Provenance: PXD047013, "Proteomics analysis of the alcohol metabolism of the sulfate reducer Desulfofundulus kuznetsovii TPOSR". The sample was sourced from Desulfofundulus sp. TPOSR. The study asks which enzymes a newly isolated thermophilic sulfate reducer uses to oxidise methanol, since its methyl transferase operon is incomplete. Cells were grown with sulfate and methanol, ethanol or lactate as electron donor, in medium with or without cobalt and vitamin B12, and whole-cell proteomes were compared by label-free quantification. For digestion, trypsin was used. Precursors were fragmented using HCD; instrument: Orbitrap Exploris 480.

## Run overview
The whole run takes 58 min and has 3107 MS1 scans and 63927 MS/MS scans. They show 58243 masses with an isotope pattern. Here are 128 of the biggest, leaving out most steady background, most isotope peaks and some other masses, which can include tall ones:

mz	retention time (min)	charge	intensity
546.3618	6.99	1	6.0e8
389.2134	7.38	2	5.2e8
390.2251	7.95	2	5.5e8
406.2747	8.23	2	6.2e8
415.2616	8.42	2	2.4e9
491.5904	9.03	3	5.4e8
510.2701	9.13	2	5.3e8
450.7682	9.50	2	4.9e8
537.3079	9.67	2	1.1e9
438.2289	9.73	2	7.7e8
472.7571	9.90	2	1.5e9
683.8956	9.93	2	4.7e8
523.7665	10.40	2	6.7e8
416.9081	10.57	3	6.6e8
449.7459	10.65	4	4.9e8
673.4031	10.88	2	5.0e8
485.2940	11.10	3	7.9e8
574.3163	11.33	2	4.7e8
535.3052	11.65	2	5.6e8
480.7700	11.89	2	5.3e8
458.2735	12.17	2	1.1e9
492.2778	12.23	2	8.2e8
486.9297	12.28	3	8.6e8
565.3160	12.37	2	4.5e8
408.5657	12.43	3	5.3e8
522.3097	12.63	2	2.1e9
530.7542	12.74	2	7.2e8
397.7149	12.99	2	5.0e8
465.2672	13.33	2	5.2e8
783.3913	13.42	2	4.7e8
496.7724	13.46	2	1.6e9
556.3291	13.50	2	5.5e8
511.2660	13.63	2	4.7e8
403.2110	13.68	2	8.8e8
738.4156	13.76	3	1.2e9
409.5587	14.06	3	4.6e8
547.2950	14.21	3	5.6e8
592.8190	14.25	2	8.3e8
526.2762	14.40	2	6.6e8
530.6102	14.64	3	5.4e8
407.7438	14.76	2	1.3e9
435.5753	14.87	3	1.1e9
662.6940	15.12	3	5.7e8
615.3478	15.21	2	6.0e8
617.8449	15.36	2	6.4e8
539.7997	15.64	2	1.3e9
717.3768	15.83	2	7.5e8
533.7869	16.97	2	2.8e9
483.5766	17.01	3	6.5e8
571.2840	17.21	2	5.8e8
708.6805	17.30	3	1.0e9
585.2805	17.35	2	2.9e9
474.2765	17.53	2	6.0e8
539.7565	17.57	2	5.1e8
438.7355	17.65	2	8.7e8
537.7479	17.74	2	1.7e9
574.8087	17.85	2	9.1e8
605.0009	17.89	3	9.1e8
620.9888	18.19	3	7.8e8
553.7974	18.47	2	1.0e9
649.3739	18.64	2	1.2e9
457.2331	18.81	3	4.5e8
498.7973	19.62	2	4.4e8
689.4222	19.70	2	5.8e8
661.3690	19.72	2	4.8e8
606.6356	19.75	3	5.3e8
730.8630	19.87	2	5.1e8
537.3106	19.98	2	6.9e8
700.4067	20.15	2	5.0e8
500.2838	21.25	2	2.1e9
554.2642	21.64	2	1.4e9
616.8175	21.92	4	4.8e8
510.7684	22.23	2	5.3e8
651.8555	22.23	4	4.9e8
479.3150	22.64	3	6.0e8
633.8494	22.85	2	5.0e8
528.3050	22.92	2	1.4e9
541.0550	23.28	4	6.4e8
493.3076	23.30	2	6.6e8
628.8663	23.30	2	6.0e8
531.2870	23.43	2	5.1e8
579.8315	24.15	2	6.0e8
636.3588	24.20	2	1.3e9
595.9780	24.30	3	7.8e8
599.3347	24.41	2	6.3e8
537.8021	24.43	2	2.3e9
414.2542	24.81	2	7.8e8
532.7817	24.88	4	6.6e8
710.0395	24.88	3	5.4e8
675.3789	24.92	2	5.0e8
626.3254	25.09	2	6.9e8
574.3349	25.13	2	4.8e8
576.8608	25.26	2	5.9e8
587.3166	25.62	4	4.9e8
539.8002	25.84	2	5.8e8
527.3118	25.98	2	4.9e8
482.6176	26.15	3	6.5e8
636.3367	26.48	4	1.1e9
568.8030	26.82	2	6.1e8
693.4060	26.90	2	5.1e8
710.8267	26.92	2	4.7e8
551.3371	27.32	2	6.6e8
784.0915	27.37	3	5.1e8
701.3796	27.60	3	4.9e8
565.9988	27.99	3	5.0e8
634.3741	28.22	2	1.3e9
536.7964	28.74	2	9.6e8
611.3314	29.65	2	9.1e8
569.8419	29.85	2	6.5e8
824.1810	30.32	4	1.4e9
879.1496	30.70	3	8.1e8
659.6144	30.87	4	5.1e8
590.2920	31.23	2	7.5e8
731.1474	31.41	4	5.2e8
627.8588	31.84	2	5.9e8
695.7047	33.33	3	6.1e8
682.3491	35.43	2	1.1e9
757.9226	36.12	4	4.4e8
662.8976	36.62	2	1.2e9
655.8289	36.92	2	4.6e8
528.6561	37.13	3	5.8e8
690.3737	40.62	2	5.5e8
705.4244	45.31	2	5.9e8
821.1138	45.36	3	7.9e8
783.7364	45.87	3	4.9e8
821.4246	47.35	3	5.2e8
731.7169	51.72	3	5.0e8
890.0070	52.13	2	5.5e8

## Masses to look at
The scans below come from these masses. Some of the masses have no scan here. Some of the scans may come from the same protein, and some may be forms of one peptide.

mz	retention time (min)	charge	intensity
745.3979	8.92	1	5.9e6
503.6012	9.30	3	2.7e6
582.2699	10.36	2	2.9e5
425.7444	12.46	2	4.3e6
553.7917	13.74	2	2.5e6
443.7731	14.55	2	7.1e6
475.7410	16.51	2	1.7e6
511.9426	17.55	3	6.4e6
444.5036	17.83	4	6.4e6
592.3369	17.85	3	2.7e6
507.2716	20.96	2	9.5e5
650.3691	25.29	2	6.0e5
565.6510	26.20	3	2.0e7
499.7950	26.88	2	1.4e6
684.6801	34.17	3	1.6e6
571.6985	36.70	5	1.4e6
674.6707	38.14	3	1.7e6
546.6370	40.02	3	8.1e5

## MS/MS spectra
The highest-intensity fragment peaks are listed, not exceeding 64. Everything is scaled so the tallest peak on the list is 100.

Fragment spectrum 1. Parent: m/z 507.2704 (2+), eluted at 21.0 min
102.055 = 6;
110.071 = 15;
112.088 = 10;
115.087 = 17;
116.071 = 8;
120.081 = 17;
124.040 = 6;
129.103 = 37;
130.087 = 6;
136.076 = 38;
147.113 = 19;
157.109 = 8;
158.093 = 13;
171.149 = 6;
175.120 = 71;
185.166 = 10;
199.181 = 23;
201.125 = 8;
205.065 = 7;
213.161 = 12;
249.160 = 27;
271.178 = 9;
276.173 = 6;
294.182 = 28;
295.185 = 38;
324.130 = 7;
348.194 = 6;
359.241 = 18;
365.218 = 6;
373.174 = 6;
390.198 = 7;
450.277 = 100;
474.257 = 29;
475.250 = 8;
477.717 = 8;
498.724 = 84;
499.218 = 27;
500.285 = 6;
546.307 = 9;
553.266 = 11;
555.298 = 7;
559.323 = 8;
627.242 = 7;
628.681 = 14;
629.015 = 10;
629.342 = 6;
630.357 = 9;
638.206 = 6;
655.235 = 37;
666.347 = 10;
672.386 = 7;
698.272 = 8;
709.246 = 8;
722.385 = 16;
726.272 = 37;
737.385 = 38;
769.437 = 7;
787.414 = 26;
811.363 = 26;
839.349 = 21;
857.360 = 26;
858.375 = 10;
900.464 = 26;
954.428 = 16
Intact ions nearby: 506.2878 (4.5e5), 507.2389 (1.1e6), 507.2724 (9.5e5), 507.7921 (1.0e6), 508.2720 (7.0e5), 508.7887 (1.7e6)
Peptide call: IYALYQDK
Conf.: confident, 99%
Protein: ATP-dependent DNA helicase (SAMN02745219_02421, A0A1M6IUB1, Desulfofundulus thermosubterraneus)
Ion assignments: imm Y = 136.076 | y(6)+ = 737.385 | y(1)-H2O+ = 129.103 | a(2)+ = 249.160 | y(7)+ = 900.464 | y(1)+ = 147.113 | y(4)+ = 553.266 | y(5)+ = 666.347 | y(3)+ = 390.198 | y(3)-NH3+ = 373.174 | y(1)-NH3+ = 130.087 | b(3)+ = 348.194

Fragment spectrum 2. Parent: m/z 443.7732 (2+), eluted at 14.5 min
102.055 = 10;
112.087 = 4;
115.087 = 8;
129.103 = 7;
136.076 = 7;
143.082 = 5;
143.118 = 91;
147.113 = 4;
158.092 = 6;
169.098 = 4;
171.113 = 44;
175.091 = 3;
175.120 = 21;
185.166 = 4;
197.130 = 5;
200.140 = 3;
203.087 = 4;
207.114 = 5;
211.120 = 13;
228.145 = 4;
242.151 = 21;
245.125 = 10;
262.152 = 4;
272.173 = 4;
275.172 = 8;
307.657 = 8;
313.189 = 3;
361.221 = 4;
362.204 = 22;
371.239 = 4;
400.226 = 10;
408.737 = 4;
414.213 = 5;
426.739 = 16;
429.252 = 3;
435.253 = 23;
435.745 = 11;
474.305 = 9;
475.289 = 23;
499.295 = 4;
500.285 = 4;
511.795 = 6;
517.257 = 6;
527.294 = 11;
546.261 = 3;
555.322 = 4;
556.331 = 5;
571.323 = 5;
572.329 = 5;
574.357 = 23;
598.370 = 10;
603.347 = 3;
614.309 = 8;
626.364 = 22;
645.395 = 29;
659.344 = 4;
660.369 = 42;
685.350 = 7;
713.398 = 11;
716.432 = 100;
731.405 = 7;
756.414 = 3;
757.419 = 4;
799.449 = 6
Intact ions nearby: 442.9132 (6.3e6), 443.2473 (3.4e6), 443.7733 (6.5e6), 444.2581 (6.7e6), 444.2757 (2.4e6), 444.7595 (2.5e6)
Peptide call: AVAAVISGAK
Conf.: confident, 99%
Protein: ATP-dependent DNA helicase (SAMN02745219_02421, A0A1M6IUB1, Desulfofundulus thermosubterraneus)
Ion assignments: y(8)+ = 716.432 | a(2)+ = 143.118 | b(2)+ = 171.113 | y(7)+ = 645.395 | y(5)+ = 475.289 | y(6)+ = 574.357 | y(4)+ = 362.204 | b(3)+ = 242.151 | AA-CO internal = 115.087 | y(3)+ = 275.172 | y(1)-H2O+ = 129.103 | AA internal = 143.082 | y(1)+ = 147.113 | y(2)-H2O+ = 200.140 | b(4)+ = 313.189
Likely interfering peptide: ARVVEAEAEVPR (3+), giving y(1)+ = 175.120 | b(2)+ = 228.145 | y(2)+ = 272.173 | y(3)+ = 371.239 | y(4)+ = 500.285 | y(5)+ = 571.323 | b(6)+ = 626.364

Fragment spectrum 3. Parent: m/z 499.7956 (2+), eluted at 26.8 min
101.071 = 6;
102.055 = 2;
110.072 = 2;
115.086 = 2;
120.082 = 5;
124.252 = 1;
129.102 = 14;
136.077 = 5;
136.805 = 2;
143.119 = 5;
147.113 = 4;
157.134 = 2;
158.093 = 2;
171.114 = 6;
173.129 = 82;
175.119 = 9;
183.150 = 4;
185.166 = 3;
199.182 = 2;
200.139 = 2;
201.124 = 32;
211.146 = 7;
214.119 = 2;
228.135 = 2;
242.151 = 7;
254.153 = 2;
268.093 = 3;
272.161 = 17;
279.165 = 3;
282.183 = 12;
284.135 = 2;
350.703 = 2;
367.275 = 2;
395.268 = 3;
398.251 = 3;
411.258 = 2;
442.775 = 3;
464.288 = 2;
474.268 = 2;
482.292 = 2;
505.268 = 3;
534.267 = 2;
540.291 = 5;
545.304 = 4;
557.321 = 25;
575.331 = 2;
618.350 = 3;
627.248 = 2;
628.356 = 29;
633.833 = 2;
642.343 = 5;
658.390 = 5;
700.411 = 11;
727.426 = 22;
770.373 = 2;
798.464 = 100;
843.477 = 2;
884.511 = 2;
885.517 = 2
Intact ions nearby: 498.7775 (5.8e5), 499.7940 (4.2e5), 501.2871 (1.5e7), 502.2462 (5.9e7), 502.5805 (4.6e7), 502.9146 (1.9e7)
Peptide call: TVAVAPWVR
Conf.: confident, 98%
Protein: Predicted metal-binding protein (SAMN02745219_03347, A0A1M6M6S2, Desulfofundulus thermosubterraneus)
Ion assignments: y(7)+ = 798.464 | a(2)+ = 173.129 | b(2)+ = 201.124 | y(5)+ = 628.356 | y(4)+ = 557.321 | y(6)+ = 727.426 | b(3)+ = 272.161 | y(1)+ = 175.119 | AVA internal = 242.151 | VA internal = 171.114 | VA-CO internal = 143.119 | y(4)-NH3+ = 540.291 | y(4)++ = 279.165 | b(3)-H2O+ = 254.153 | y(1)-NH3+ = 158.093

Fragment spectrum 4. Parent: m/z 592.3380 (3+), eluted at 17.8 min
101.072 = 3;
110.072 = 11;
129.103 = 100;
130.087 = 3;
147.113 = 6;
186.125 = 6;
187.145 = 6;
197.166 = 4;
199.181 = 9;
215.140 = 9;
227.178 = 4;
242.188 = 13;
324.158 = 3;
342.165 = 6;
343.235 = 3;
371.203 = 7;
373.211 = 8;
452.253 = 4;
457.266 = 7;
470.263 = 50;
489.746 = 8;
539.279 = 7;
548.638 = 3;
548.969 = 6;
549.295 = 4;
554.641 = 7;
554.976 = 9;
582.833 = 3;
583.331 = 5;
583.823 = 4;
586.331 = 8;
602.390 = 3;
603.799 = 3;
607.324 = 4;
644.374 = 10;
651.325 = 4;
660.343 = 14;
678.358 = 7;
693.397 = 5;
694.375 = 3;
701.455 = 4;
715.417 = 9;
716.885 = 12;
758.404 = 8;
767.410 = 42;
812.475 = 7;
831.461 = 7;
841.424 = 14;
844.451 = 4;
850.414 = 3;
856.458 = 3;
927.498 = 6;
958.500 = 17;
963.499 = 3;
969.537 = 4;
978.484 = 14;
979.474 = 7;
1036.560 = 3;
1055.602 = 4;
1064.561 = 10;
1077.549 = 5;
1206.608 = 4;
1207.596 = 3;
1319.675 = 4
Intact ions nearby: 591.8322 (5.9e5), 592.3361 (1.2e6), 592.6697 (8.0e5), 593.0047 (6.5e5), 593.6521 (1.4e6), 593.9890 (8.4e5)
Peptide call: LKTLLEVHYAHPPEK
Conf.: confident, 99%
Protein: C-di-GMP-binding flagellar brake protein YcgR, contains PilZNR and PilZ domains (SAMN02745219_01566, A0A1M6FVL4, Desulfofundulus thermosubterraneus)
Ion assignments: y(1)-H2O+ = 129.103 | y(4)+ = 470.263 | y(13)++ = 767.410 | y(8)+ = 978.484 | y(11)++ = 660.343 | y(7)+ = 841.424 | b(2)+ = 242.188 | y(12)++ = 716.885 | imm H = 110.072 | b(11)-H2O++ = 644.374 | TL internal = 215.140 | LL-CO internal = 199.181 | y(14)+++ isotope = 554.976 | y(3)+ = 373.211 | y(13)-H2O++ = 758.404 | precursor-H2O+++ = 586.331 | y(8)++ = 489.746 | y(14)+++ = 554.641 | y(6)+ = 678.358 | y(9)++ = 539.279 | y(14)++ = 831.461 | TLLE internal = 457.266 | TL-CO internal = 187.145 | y(1)+ = 147.113 | y(9)+ = 1077.549 | y(5)+ = 607.324 | y(4)-H2O+ = 452.253 | y(11)+ = 1319.675 | LL internal = 227.178 | y(10)+ = 1206.608 | y(10)++ = 603.799 | b(3)+ = 343.235 | y(1)-NH3+ = 130.087 | PPE internal = 324.158

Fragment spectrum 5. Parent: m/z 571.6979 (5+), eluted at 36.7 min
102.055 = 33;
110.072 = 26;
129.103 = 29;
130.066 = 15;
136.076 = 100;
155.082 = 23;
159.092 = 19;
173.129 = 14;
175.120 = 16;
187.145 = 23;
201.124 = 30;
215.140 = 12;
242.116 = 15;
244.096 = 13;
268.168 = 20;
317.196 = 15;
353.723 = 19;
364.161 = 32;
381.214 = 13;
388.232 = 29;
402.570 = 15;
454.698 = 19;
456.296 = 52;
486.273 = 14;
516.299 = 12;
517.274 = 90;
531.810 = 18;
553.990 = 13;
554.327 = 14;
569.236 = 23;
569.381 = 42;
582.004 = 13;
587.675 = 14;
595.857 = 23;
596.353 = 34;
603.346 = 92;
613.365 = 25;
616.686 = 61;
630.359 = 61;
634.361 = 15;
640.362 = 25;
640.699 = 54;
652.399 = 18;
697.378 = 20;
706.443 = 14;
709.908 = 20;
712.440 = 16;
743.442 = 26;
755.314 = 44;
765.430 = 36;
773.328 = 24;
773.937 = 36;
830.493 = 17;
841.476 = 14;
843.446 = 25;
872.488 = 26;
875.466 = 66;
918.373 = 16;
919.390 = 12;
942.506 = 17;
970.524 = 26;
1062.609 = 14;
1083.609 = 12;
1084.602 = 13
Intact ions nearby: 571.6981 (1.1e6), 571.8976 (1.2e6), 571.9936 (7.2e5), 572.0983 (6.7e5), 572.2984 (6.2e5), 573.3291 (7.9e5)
Peptide call: EGERDWYASTIQDIKGGELHIALPR
Conf.: confident, 99%
Protein: C-di-GMP-binding flagellar brake protein YcgR, contains PilZNR and PilZ domains (SAMN02745219_01566, A0A1M6FVL4, Desulfofundulus thermosubterraneus)
Ion assignments: imm Y = 136.076 | y(17)+++ = 616.686 | y(18)+++ isotope = 640.699 | y(4)+ = 456.296 | b(6)-H2O+ = 755.314 | y(5)+ = 569.381 | y(14)++ = 773.937 | y(14)-NH3++ = 765.430 | a(1)+ = 102.055 | y(16)-NH3++ = 872.488 | imm H = 110.072 | y(18)+++ = 640.362 | b(6)+ = 773.328 | y(11)++ = 595.857 | b(5)-H2O+ = 569.236 | y(13)++ = 709.908 | imm W = 159.092 | y(6)++ = 353.723 | y(12)++ = 652.399 | y(10)++ = 531.810 | y(15)++ = 830.493 | b(7)-H2O+ = 918.373 | y(1)+ = 175.120 | y(15)+++ isotope = 554.327 | y(16)+++ = 587.675 | y(10)+ = 1062.609 | y(6)+ = 706.443 | QD internal = 244.096 | y(15)+++ = 553.990 | y(14)+++ = 516.299
Likely interfering peptide: TLKAAQVEELLEAAAR (3+), giving b(2)+ = 215.140 | y(3)+ = 317.196 | y(4)+ = 388.232 | y(5)+ = 517.274 | y(6)+ = 630.359 | b(7)+ = 712.440 | y(7)+ = 743.442 | b(9)+ = 970.524 | b(10)+ = 1083.609

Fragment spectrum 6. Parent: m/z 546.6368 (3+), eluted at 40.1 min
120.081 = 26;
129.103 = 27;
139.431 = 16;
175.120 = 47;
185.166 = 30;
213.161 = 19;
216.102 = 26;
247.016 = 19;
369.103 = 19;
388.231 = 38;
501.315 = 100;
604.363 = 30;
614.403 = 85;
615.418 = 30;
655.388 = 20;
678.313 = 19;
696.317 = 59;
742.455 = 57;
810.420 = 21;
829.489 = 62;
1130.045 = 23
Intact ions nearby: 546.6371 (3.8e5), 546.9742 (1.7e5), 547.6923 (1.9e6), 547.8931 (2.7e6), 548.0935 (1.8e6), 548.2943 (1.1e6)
Peptide call: LSDDPPALSQLLNVR
Conf.: confident, 99%
Protein: Flagellin N-terminal domain-containing protein (GFC01_04030, A0A6N7IND0, Desulfofundulus thermobenzoicus)
Ion assignments: y(4)+ = 501.315 | y(5)+ = 614.403 | y(7)+ = 829.489 | b(7)+ = 696.317 | y(6)+ = 742.455 | y(1)+ = 175.120 | y(3)+ = 388.231 | y(11)++ = 604.363 | b(7)-H2O+ = 678.313

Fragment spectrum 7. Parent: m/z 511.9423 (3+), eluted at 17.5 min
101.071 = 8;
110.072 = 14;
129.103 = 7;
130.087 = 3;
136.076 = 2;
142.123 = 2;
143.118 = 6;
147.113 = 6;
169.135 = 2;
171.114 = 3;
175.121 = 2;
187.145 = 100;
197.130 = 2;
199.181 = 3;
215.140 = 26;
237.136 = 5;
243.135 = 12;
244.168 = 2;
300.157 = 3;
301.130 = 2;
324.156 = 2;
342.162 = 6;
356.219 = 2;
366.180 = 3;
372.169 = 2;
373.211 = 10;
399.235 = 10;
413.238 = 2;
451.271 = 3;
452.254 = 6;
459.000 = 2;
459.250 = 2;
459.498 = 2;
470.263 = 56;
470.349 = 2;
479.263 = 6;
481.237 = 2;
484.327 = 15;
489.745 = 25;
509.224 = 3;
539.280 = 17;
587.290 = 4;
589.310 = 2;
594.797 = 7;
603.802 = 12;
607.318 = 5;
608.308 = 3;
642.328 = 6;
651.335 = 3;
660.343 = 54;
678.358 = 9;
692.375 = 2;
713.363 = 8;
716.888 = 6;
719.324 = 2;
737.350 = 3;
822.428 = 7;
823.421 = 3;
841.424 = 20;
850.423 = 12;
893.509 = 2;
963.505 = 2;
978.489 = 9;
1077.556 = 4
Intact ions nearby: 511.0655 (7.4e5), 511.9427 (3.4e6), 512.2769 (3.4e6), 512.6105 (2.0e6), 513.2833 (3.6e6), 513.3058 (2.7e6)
Compared with scan 4, this peptide measures about 241.19 Da lighter. Shared peaks include that scan's y(7)+, y(8)+, y(8)++, y(9)+, y(9)++, y(10)++, y(11)++ and y(12)++.
Peptide call: TLLEVHYAHPPEK
Conf.: confident, 99%
Protein: C-di-GMP-binding flagellar brake protein YcgR, contains PilZNR and PilZ domains (SAMN02745219_01566, A0A1M6FVL4, Desulfofundulus thermosubterraneus)
Ion assignments: a(2)+ = 187.145 | y(4)+ = 470.263 | y(11)++ = 660.343 | b(2)+ = 215.140 | y(8)++ = 489.745 | y(7)+ = 841.424 | y(9)++ = 539.280 | imm H = 110.072 | LE internal = 243.135 | y(10)++ = 603.802 | y(3)+ = 373.211 | y(8)+ = 978.489 | y(6)+ = 678.358 | y(10)-H2O++ = 594.797 | y(1)-H2O+ = 129.103 | y(1)+ = 147.113 | y(12)++ = 716.888 | y(4)-H2O+ = 452.254 | LEVH internal = 479.263 | y(5)+ = 607.318 | VH internal = 237.136 | y(9)+ = 1077.556 | HYAH internal = 509.224 | y(7)-H2O+ = 823.421 | y(1)-NH3+ = 130.087 | y(11)-H2O++ = 651.335 | EVH internal = 366.180 | b(2)-H2O+ = 197.130 | HYA internal = 372.169 | imm Y = 136.076 | PPE internal = 324.156 | y(5)-H2O+ = 589.310 | y(8)-NH3++ = 481.237 | HY internal = 301.130 | LLE internal = 356.219

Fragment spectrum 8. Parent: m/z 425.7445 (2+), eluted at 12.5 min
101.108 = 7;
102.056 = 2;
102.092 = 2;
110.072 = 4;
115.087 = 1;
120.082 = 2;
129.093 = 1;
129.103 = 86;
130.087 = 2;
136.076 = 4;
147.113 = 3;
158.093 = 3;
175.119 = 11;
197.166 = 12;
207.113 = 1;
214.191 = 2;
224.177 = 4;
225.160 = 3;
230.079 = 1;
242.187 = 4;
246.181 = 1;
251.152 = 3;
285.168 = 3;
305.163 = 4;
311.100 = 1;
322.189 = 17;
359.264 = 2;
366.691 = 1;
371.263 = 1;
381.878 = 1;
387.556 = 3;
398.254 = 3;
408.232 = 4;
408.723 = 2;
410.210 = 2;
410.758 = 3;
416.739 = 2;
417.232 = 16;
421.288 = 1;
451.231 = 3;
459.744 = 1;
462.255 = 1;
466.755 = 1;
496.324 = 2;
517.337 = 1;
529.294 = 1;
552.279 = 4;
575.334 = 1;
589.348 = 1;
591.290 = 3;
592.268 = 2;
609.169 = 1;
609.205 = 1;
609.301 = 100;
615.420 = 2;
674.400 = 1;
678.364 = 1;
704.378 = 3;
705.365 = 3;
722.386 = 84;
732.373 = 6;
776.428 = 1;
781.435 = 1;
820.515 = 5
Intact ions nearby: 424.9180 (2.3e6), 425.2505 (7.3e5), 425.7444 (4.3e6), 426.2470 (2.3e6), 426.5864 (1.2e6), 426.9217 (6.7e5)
Peptide call: KLGTEFR
Conf.: confident, 99%
Protein: Radical SAM protein, TatD family-associated (SAMN02745219_00913, A0A1M6DH59, Desulfofundulus thermosubterraneus)
Ion assignments: y(5)+ = 609.301 | y(6)+ = 722.386 | y(2)+ = 322.189 | precursor-NH3++ = 417.232 | y(1)+ = 175.119 | a(1)+ = 101.108 | y(4)+ = 552.279 | b(2)+ = 242.187 | y(2)-NH3+ = 305.163 | b(2)-H2O+ = 224.177 | y(6)-H2O+ = 704.378 | y(6)-NH3+ = 705.365 | y(3)+ = 451.231 | b(2)-NH3+ = 225.160 | y(5)-H2O+ = 591.290 | y(1)-NH3+ = 158.093 | imm E = 102.056 | y(5)-NH3+ = 592.268 | precursor-H2O++ = 416.739 | imm F = 120.082 | a(2)+ = 214.191 | b(5)+ = 529.294

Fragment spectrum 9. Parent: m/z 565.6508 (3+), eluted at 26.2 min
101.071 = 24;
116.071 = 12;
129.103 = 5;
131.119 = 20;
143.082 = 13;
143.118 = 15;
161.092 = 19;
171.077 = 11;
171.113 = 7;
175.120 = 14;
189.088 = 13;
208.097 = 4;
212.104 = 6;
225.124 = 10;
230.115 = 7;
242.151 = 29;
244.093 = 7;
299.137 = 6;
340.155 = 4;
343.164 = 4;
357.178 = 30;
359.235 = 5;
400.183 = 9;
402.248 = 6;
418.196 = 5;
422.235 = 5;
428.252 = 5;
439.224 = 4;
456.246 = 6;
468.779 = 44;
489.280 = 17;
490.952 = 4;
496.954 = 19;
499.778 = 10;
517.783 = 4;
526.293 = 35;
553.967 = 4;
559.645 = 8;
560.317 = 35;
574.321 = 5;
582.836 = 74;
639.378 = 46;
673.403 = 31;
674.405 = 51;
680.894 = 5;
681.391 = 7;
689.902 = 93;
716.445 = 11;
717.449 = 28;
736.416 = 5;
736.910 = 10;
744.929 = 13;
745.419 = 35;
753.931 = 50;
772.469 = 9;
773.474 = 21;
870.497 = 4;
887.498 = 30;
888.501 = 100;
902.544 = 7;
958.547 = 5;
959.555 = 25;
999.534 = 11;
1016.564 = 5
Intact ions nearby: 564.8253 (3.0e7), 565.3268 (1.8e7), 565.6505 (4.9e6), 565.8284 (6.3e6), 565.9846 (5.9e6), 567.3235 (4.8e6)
Peptide call: STQTILDAANHVIRR
Conf.: confident, 99%
Protein: ATP-dependent DNA helicase (SAMN02745219_02421, A0A1M6IUB1, Desulfofundulus thermosubterraneus)
Ion assignments: y(12)++ = 689.902 | y(10)++ = 582.836 | y(13)++ = 753.931 | y(11)++ = 639.378 | y(8)++ = 468.779 | y(9)++ = 526.293 | y(13)-NH3++ = 745.419 | imm Q = 101.071 | a(2)+ = 161.092 | y(1)+ = 175.120 | y(13)-H2O++ = 744.929 | b(2)+ = 189.088 | AA internal = 143.082 | b(2)-H2O+ = 171.077 | b(4)-H2O+ = 400.183 | precursor-H2O+++ = 559.645 | TQ internal = 230.115 | y(12)-NH3++ = 681.391 | TQ-H2O internal = 212.104 | b(3)-H2O+ = 299.137 | b(4)+ = 418.196 | y(10)-NH3++ = 574.321 | y(12)-H2O++ = 680.894 | y(9)-NH3++ = 517.783

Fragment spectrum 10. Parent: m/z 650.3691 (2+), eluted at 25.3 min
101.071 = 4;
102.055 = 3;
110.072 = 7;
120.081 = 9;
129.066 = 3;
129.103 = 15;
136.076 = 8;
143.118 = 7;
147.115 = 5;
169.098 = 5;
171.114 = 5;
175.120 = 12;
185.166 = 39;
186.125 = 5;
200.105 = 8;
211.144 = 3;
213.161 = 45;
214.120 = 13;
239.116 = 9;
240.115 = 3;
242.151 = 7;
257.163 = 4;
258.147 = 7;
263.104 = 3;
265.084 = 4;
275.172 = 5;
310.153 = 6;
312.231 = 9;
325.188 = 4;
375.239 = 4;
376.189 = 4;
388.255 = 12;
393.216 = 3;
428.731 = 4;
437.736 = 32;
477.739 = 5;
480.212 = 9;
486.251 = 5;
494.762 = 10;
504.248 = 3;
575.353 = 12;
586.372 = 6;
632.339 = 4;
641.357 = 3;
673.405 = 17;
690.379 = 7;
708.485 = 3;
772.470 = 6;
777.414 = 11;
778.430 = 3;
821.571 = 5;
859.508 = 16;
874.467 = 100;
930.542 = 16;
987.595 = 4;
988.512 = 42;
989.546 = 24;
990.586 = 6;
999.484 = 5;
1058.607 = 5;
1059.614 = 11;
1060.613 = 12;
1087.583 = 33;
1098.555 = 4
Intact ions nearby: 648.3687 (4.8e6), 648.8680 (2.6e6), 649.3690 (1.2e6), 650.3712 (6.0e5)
Peptide call: LVVNPSDTVSLR
Conf.: confident, 99%
Protein: ATP-dependent DNA helicase (SAMN02745219_02421, A0A1M6IUB1, Desulfofundulus thermosubterraneus)
Ion assignments: y(8)+ = 874.467 | b(2)+ = 213.161 | y(9)+ = 988.512 | a(2)+ = 185.166 | y(10)+ = 1087.583 | y(8)++ = 437.736 | VN internal = 214.120 | y(5)+ = 575.353 | y(1)+ = 175.120 | y(7)+ = 777.414 | y(9)++ = 494.762 | b(3)+ = 312.231 | y(6)+ = 690.379 | y(9)-NH3++ = 486.251 | VN-CO internal = 186.125 | y(8)-H2O++ = 428.731 | y(3)+ = 375.239 | precursor-H2O++ = 641.357
Likely interfering peptide: GLAQASVSGIVAAR (2+), giving b(2)+ = 171.114 | b(3)+ = 242.151 | y(6)+ = 586.372 | y(7)+ = 673.405 | y(8)+ = 772.470 | y(9)+ = 859.508 | y(10)+ = 930.542 | y(11)+ = 1058.607

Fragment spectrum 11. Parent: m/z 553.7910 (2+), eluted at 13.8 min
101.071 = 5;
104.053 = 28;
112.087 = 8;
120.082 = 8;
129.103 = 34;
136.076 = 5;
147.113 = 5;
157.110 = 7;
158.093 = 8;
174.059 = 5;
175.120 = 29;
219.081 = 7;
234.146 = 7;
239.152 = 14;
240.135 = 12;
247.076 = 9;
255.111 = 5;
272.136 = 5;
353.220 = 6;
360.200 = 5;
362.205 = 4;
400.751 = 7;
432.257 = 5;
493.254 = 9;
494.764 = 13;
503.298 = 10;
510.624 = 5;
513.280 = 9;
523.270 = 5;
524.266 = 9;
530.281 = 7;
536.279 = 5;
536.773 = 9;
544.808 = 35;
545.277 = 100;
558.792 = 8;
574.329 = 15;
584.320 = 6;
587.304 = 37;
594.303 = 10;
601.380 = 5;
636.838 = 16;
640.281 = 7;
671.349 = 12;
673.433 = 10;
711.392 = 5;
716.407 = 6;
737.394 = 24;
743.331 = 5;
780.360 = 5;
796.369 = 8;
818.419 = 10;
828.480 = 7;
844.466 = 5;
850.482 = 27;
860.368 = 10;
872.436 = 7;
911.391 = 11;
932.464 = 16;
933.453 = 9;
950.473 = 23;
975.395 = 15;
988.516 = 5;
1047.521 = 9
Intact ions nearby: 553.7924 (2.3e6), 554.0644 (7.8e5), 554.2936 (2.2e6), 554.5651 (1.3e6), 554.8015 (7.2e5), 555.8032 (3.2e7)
Peptide call: RGIGEASFNR
Conf.: confident, 99%
Protein: ATP-dependent DNA helicase (SAMN02745219_02421, A0A1M6IUB1, Desulfofundulus thermosubterraneus)
Ion assignments: precursor-NH3++ = 545.277 | y(1)+ = 175.120 | y(9)+ = 950.473 | b(9)+ = 932.464 | b(7)+ = 671.349 | b(8)+ = 818.419 | y(5)+ = 594.303 | b(5)+ = 513.280 | y(9)-NH3+ = 933.453 | imm F = 120.082 | y(1)-NH3+ = 158.093 | imm R-NH3 = 112.087 | y(1)-H2O+ = 157.110 | b(6)+ = 584.320 | y(7)+ = 780.360 | y(4)+ = 523.270 | y(2)-NH3+ = 272.136
Likely interfering peptide: MDGYMM[Oxidation]QSK (2+), giving y(1)+ = 147.113 | y(2)+ = 234.146 | b(2)+ = 247.076 | y(3)+ = 362.205 | y(5)+ = 640.281 | y(7)+ = 860.368 | y(8)+ = 975.395

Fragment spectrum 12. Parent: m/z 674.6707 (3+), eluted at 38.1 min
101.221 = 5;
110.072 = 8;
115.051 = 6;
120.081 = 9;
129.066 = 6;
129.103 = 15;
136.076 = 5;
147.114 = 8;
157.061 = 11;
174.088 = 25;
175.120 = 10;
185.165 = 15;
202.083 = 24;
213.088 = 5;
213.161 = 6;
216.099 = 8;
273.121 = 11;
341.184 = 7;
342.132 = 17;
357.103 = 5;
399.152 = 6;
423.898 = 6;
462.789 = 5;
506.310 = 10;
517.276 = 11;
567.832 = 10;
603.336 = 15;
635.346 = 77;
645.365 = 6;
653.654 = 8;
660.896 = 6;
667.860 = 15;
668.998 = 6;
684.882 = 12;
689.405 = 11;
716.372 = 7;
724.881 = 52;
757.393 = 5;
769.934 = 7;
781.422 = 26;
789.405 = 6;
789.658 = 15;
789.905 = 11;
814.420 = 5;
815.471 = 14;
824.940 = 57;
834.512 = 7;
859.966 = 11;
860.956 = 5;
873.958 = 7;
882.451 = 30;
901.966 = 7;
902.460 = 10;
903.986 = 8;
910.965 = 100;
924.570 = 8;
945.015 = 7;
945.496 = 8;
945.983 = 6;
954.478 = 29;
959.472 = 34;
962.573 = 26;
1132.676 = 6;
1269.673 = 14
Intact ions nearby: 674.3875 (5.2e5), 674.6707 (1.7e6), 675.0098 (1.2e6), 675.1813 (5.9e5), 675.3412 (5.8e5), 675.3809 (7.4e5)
Peptide call: NSGDSLNEATRELEFLAR
Conf.: confident, 99%
Protein: FlgN protein (SAMN02745219_02786, A0A1M6K426, Desulfofundulus thermosubterraneus)
Ion assignments: y(16)++ = 910.965 | y(14)++ = 824.940 | y(12)++ = 724.881 | y(15)++ = 882.451 | y(17)++ = 954.478 | y(13)++ = 781.422 | a(2)+ = 174.088 | b(2)+ = 202.083 | y(11)++ = 667.860 | y(10)++ = 603.336 | y(4)+ = 506.310 | y(16)-H2O++ isotope = 902.460 | y(1)+ = 175.120 | imm F = 120.081 | y(12)-NH3++ = 716.372 | y(16)-H2O++ = 901.966 | precursor-NH3+++ = 668.998 | b(4)-NH3+ = 357.103

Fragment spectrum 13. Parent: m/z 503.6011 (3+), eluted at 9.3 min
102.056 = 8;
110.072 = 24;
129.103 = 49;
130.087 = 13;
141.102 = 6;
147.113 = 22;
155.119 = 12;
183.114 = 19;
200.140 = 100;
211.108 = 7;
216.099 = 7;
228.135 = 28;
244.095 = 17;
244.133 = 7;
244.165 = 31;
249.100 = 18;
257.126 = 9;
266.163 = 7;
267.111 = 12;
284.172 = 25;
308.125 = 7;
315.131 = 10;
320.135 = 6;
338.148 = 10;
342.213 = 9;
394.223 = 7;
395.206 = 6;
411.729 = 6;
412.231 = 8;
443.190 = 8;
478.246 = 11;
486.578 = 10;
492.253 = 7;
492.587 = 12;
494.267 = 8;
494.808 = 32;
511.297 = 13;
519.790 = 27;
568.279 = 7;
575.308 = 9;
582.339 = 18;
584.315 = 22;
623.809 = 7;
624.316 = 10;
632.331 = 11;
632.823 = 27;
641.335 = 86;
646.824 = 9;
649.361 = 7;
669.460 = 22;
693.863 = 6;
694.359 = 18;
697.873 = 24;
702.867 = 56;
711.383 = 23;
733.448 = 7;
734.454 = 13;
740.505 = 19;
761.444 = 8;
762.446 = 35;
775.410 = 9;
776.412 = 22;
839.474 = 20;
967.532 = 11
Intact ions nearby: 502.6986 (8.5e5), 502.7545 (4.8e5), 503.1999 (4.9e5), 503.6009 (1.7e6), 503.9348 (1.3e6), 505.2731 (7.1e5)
Peptide call: NLNEAQKEAVQHK
Conf.: confident, 99%
Protein: ATP-dependent DNA helicase (SAMN02745219_02421, A0A1M6IUB1, Desulfofundulus thermosubterraneus)
Ion assignments: a(2)+ = 200.140 | y(11)++ = 641.335 | y(1)-H2O+ = 129.103 | b(2)+ = 228.135 | y(11)-NH3++ = 632.823 | y(9)++ = 519.790 | y(2)+ = 284.172 | y(12)++ = 697.873 | imm H = 110.072 | y(6)+ = 711.383 | y(1)+ = 147.113 | y(10)++ = 584.315 | y(7)+ = 839.474 | y(6)-NH3+ = 694.359 | y(5)+ = 582.339 | NE internal = 244.095 | y(1)-NH3+ = 130.087 | y(4)+ = 511.297 | y(11)-H2O++ = 632.331 | y(8)+ = 967.532 | NEA internal = 315.131 | y(10)-H2O++ = 575.308 | y(3)+ = 412.231 | NEAQ internal = 443.190 | y(4)-NH3+ = 494.267 | imm E = 102.056 | y(2)-H2O+ = 266.163 | NE-CO internal = 216.099 | y(3)-H2O+ = 394.223 | b(2)-NH3+ = 211.108 | y(7)-NH3++ = 411.729 | y(3)-NH3+ = 395.206

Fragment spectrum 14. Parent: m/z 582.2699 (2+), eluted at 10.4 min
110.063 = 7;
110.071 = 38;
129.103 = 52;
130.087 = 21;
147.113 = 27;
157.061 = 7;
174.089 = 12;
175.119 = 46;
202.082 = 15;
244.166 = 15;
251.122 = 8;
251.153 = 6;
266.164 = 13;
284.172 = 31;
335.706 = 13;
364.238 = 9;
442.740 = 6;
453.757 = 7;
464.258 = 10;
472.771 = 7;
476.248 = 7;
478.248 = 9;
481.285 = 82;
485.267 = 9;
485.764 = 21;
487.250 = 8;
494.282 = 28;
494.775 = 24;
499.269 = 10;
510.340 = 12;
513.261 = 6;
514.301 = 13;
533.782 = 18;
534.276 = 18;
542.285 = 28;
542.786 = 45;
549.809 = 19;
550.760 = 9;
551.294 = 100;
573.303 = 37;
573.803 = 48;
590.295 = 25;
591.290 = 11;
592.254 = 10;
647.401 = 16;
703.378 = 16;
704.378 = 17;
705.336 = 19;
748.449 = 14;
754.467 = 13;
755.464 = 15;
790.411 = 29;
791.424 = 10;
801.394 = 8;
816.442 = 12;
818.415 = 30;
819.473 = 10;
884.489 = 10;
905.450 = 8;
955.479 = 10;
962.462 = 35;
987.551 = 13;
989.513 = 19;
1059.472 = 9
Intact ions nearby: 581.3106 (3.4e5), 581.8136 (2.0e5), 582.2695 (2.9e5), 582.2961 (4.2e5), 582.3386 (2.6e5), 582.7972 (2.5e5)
Peptide call: NSGDSLNEATR
Conf.: confident, 99%
Protein: FlgN protein (SAMN02745219_02786, A0A1M6K426, Desulfofundulus thermosubterraneus)
Ion assignments: y(1)+ = 175.119 | y(9)+ = 962.462 | y(7)+ = 790.411 | y(5)+ = 590.295 | y(6)+ = 703.378 | b(2)+ = 202.082 | a(2)+ = 174.089 | y(8)+ = 905.450 | y(4)+ = 476.248

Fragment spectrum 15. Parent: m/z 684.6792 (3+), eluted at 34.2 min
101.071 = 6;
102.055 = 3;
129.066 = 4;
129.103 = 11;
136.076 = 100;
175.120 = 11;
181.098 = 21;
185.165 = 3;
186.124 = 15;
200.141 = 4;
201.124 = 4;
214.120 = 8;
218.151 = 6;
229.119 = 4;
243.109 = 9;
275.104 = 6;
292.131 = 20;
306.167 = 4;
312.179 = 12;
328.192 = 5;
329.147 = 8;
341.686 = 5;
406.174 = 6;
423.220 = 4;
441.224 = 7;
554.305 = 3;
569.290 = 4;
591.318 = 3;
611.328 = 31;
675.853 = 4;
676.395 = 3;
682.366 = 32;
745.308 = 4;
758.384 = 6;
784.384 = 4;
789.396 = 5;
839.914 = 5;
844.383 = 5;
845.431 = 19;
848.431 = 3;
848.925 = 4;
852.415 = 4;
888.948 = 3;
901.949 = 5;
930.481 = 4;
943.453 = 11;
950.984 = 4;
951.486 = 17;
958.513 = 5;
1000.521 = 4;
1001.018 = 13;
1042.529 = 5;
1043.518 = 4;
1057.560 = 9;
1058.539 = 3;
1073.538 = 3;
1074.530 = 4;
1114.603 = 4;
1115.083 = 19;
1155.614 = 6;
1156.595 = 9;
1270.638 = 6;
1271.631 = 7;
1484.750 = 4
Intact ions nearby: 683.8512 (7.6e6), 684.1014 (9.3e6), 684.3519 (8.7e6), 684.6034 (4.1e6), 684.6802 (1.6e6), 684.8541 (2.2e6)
Peptide call: GANIQNILDFEKDYPDAK at M+1
Conf.: possible, 55%
Protein: ATP-dependent DNA helicase (SAMN02745219_02421, A0A1M6IUB1, Desulfofundulus thermosubterraneus), if the peptide is right
Ion assignments: imm Y = 136.076 | y(1)-H2O+ = 129.103 | b(3)+ = 243.109 | y(2)+ = 218.151 | a(2)+ = 101.071 | y(14)-NH3++ = 839.914 | y(2)-H2O+ = 200.141 | b(2)+ = 129.066 | y(2)-NH3+ = 201.124 | y(13)++ = 784.384 | y(14)++ = 848.431 | imm E = 102.055

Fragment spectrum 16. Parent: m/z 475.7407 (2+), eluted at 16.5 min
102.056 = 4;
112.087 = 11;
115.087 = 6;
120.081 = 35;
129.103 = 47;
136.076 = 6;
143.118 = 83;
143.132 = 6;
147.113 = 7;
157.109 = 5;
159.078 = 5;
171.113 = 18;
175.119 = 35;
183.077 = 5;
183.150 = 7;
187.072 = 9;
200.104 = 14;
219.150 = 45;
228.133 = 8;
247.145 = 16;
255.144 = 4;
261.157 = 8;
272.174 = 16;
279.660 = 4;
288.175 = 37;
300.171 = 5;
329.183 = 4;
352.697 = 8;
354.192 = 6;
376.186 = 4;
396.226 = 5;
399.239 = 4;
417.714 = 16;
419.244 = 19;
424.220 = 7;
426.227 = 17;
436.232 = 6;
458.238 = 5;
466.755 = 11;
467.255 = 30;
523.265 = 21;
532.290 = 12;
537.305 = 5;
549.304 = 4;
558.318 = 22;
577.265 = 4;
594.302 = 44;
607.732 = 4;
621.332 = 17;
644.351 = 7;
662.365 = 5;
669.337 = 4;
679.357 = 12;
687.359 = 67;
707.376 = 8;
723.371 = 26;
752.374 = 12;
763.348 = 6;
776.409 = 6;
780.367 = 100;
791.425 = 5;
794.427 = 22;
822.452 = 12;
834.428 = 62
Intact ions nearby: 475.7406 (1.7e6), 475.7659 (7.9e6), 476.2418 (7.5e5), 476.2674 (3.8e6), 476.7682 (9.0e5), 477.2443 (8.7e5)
Relative to scan 11, this peptide measures about 156.10 Da lighter. The peaks in common include that scan's y(1)+, y(4)+, y(5)+ and y(7)+.
Peptide call: GIGEASFNR
Conf.: confident, 99%
Protein: ATP-dependent DNA helicase (SAMN02745219_02421, A0A1M6IUB1, Desulfofundulus thermosubterraneus)
Ion assignments: y(7)+ = 780.367 | a(2)+ = 143.118 | y(5)+ = 594.302 | imm F = 120.081 | y(1)+ = 175.119 | y(4)+ = 523.265 | b(2)+ = 171.113 | imm R-NH3 = 112.087 | b(3)+ = 228.133 | y(3)+ = 436.232 | y(7)-NH3+ = 763.348 | y(1)-H2O+ = 157.109 | imm E = 102.056

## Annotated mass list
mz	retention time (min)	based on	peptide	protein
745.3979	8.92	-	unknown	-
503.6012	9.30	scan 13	NLNEAQKEAVQHK	ATP-dependent DNA helicase (A0A1M6IUB1)
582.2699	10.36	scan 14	NSGDSLNEATR	FlgN protein (A0A1M6K426)
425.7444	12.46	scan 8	KLGTEFR	Radical SAM protein, TatD family-associated (A0A1M6DH59)
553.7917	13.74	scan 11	RGIGEASFNR	ATP-dependent DNA helicase (A0A1M6IUB1)
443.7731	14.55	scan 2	AVAAVISGAK	ATP-dependent DNA helicase (A0A1M6IUB1)
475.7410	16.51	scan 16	GIGEASFNR	ATP-dependent DNA helicase (A0A1M6IUB1)
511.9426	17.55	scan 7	TLLEVHYAHPPEK	C-di-GMP-binding flagellar brake protein YcgR, contains PilZNR and PilZ domains (A0A1M6FVL4)
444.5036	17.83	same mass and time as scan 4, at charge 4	LKTLLEVHYAHPPEK	C-di-GMP-binding flagellar brake protein YcgR, contains PilZNR and PilZ domains (A0A1M6FVL4)
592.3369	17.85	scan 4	LKTLLEVHYAHPPEK	C-di-GMP-binding flagellar brake protein YcgR, contains PilZNR and PilZ domains (A0A1M6FVL4)
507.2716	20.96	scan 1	IYALYQDK	ATP-dependent DNA helicase (A0A1M6IUB1)
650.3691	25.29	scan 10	LVVNPSDTVSLR	ATP-dependent DNA helicase (A0A1M6IUB1)
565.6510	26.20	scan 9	STQTILDAANHVIRR	ATP-dependent DNA helicase (A0A1M6IUB1)
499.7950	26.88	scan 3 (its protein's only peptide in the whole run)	TVAVAPWVR	Predicted metal-binding protein (A0A1M6M6S2) (rests on one peptide)
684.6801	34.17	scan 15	GANIQNILDFEKDYPDAK at M+1 (uncertain)	ATP-dependent DNA helicase (A0A1M6IUB1), if the peptide is right
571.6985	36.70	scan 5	EGERDWYASTIQDIKGGELHIALPR	C-di-GMP-binding flagellar brake protein YcgR, contains PilZNR and PilZ domains (A0A1M6FVL4)
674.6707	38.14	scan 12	NSGDSLNEATRELEFLAR	FlgN protein (A0A1M6K426)
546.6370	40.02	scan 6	LSDDPPALSQLLNVR	Flagellin N-terminal domain-containing protein (A0A6N7IND0)

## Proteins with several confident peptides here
- Scans 1, 2, 9, 10, 11, 13 and 16: 7 peptides of ATP-dependent DNA helicase (SAMN02745219_02421, A0A1M6IUB1, Desulfofundulus thermosubterraneus). These scans cover residues 6-18, 137-146, 170-177, 282-296, 394-405 and 413-422 of its 734 residues. Scan 15 may belong here too.
- Scans 4, 5 and 7: 3 peptides of C-di-GMP-binding flagellar brake protein YcgR, contains PilZNR and PilZ domains (SAMN02745219_01566, A0A1M6FVL4, Desulfofundulus thermosubterraneus). These scans cover residues 16-40 and 101-115 of its 214 residues.
- Scans 12 and 14: 2 peptides of FlgN protein (SAMN02745219_02786, A0A1M6K426, Desulfofundulus thermosubterraneus). These scans cover residues 36-53 of its 164 residues.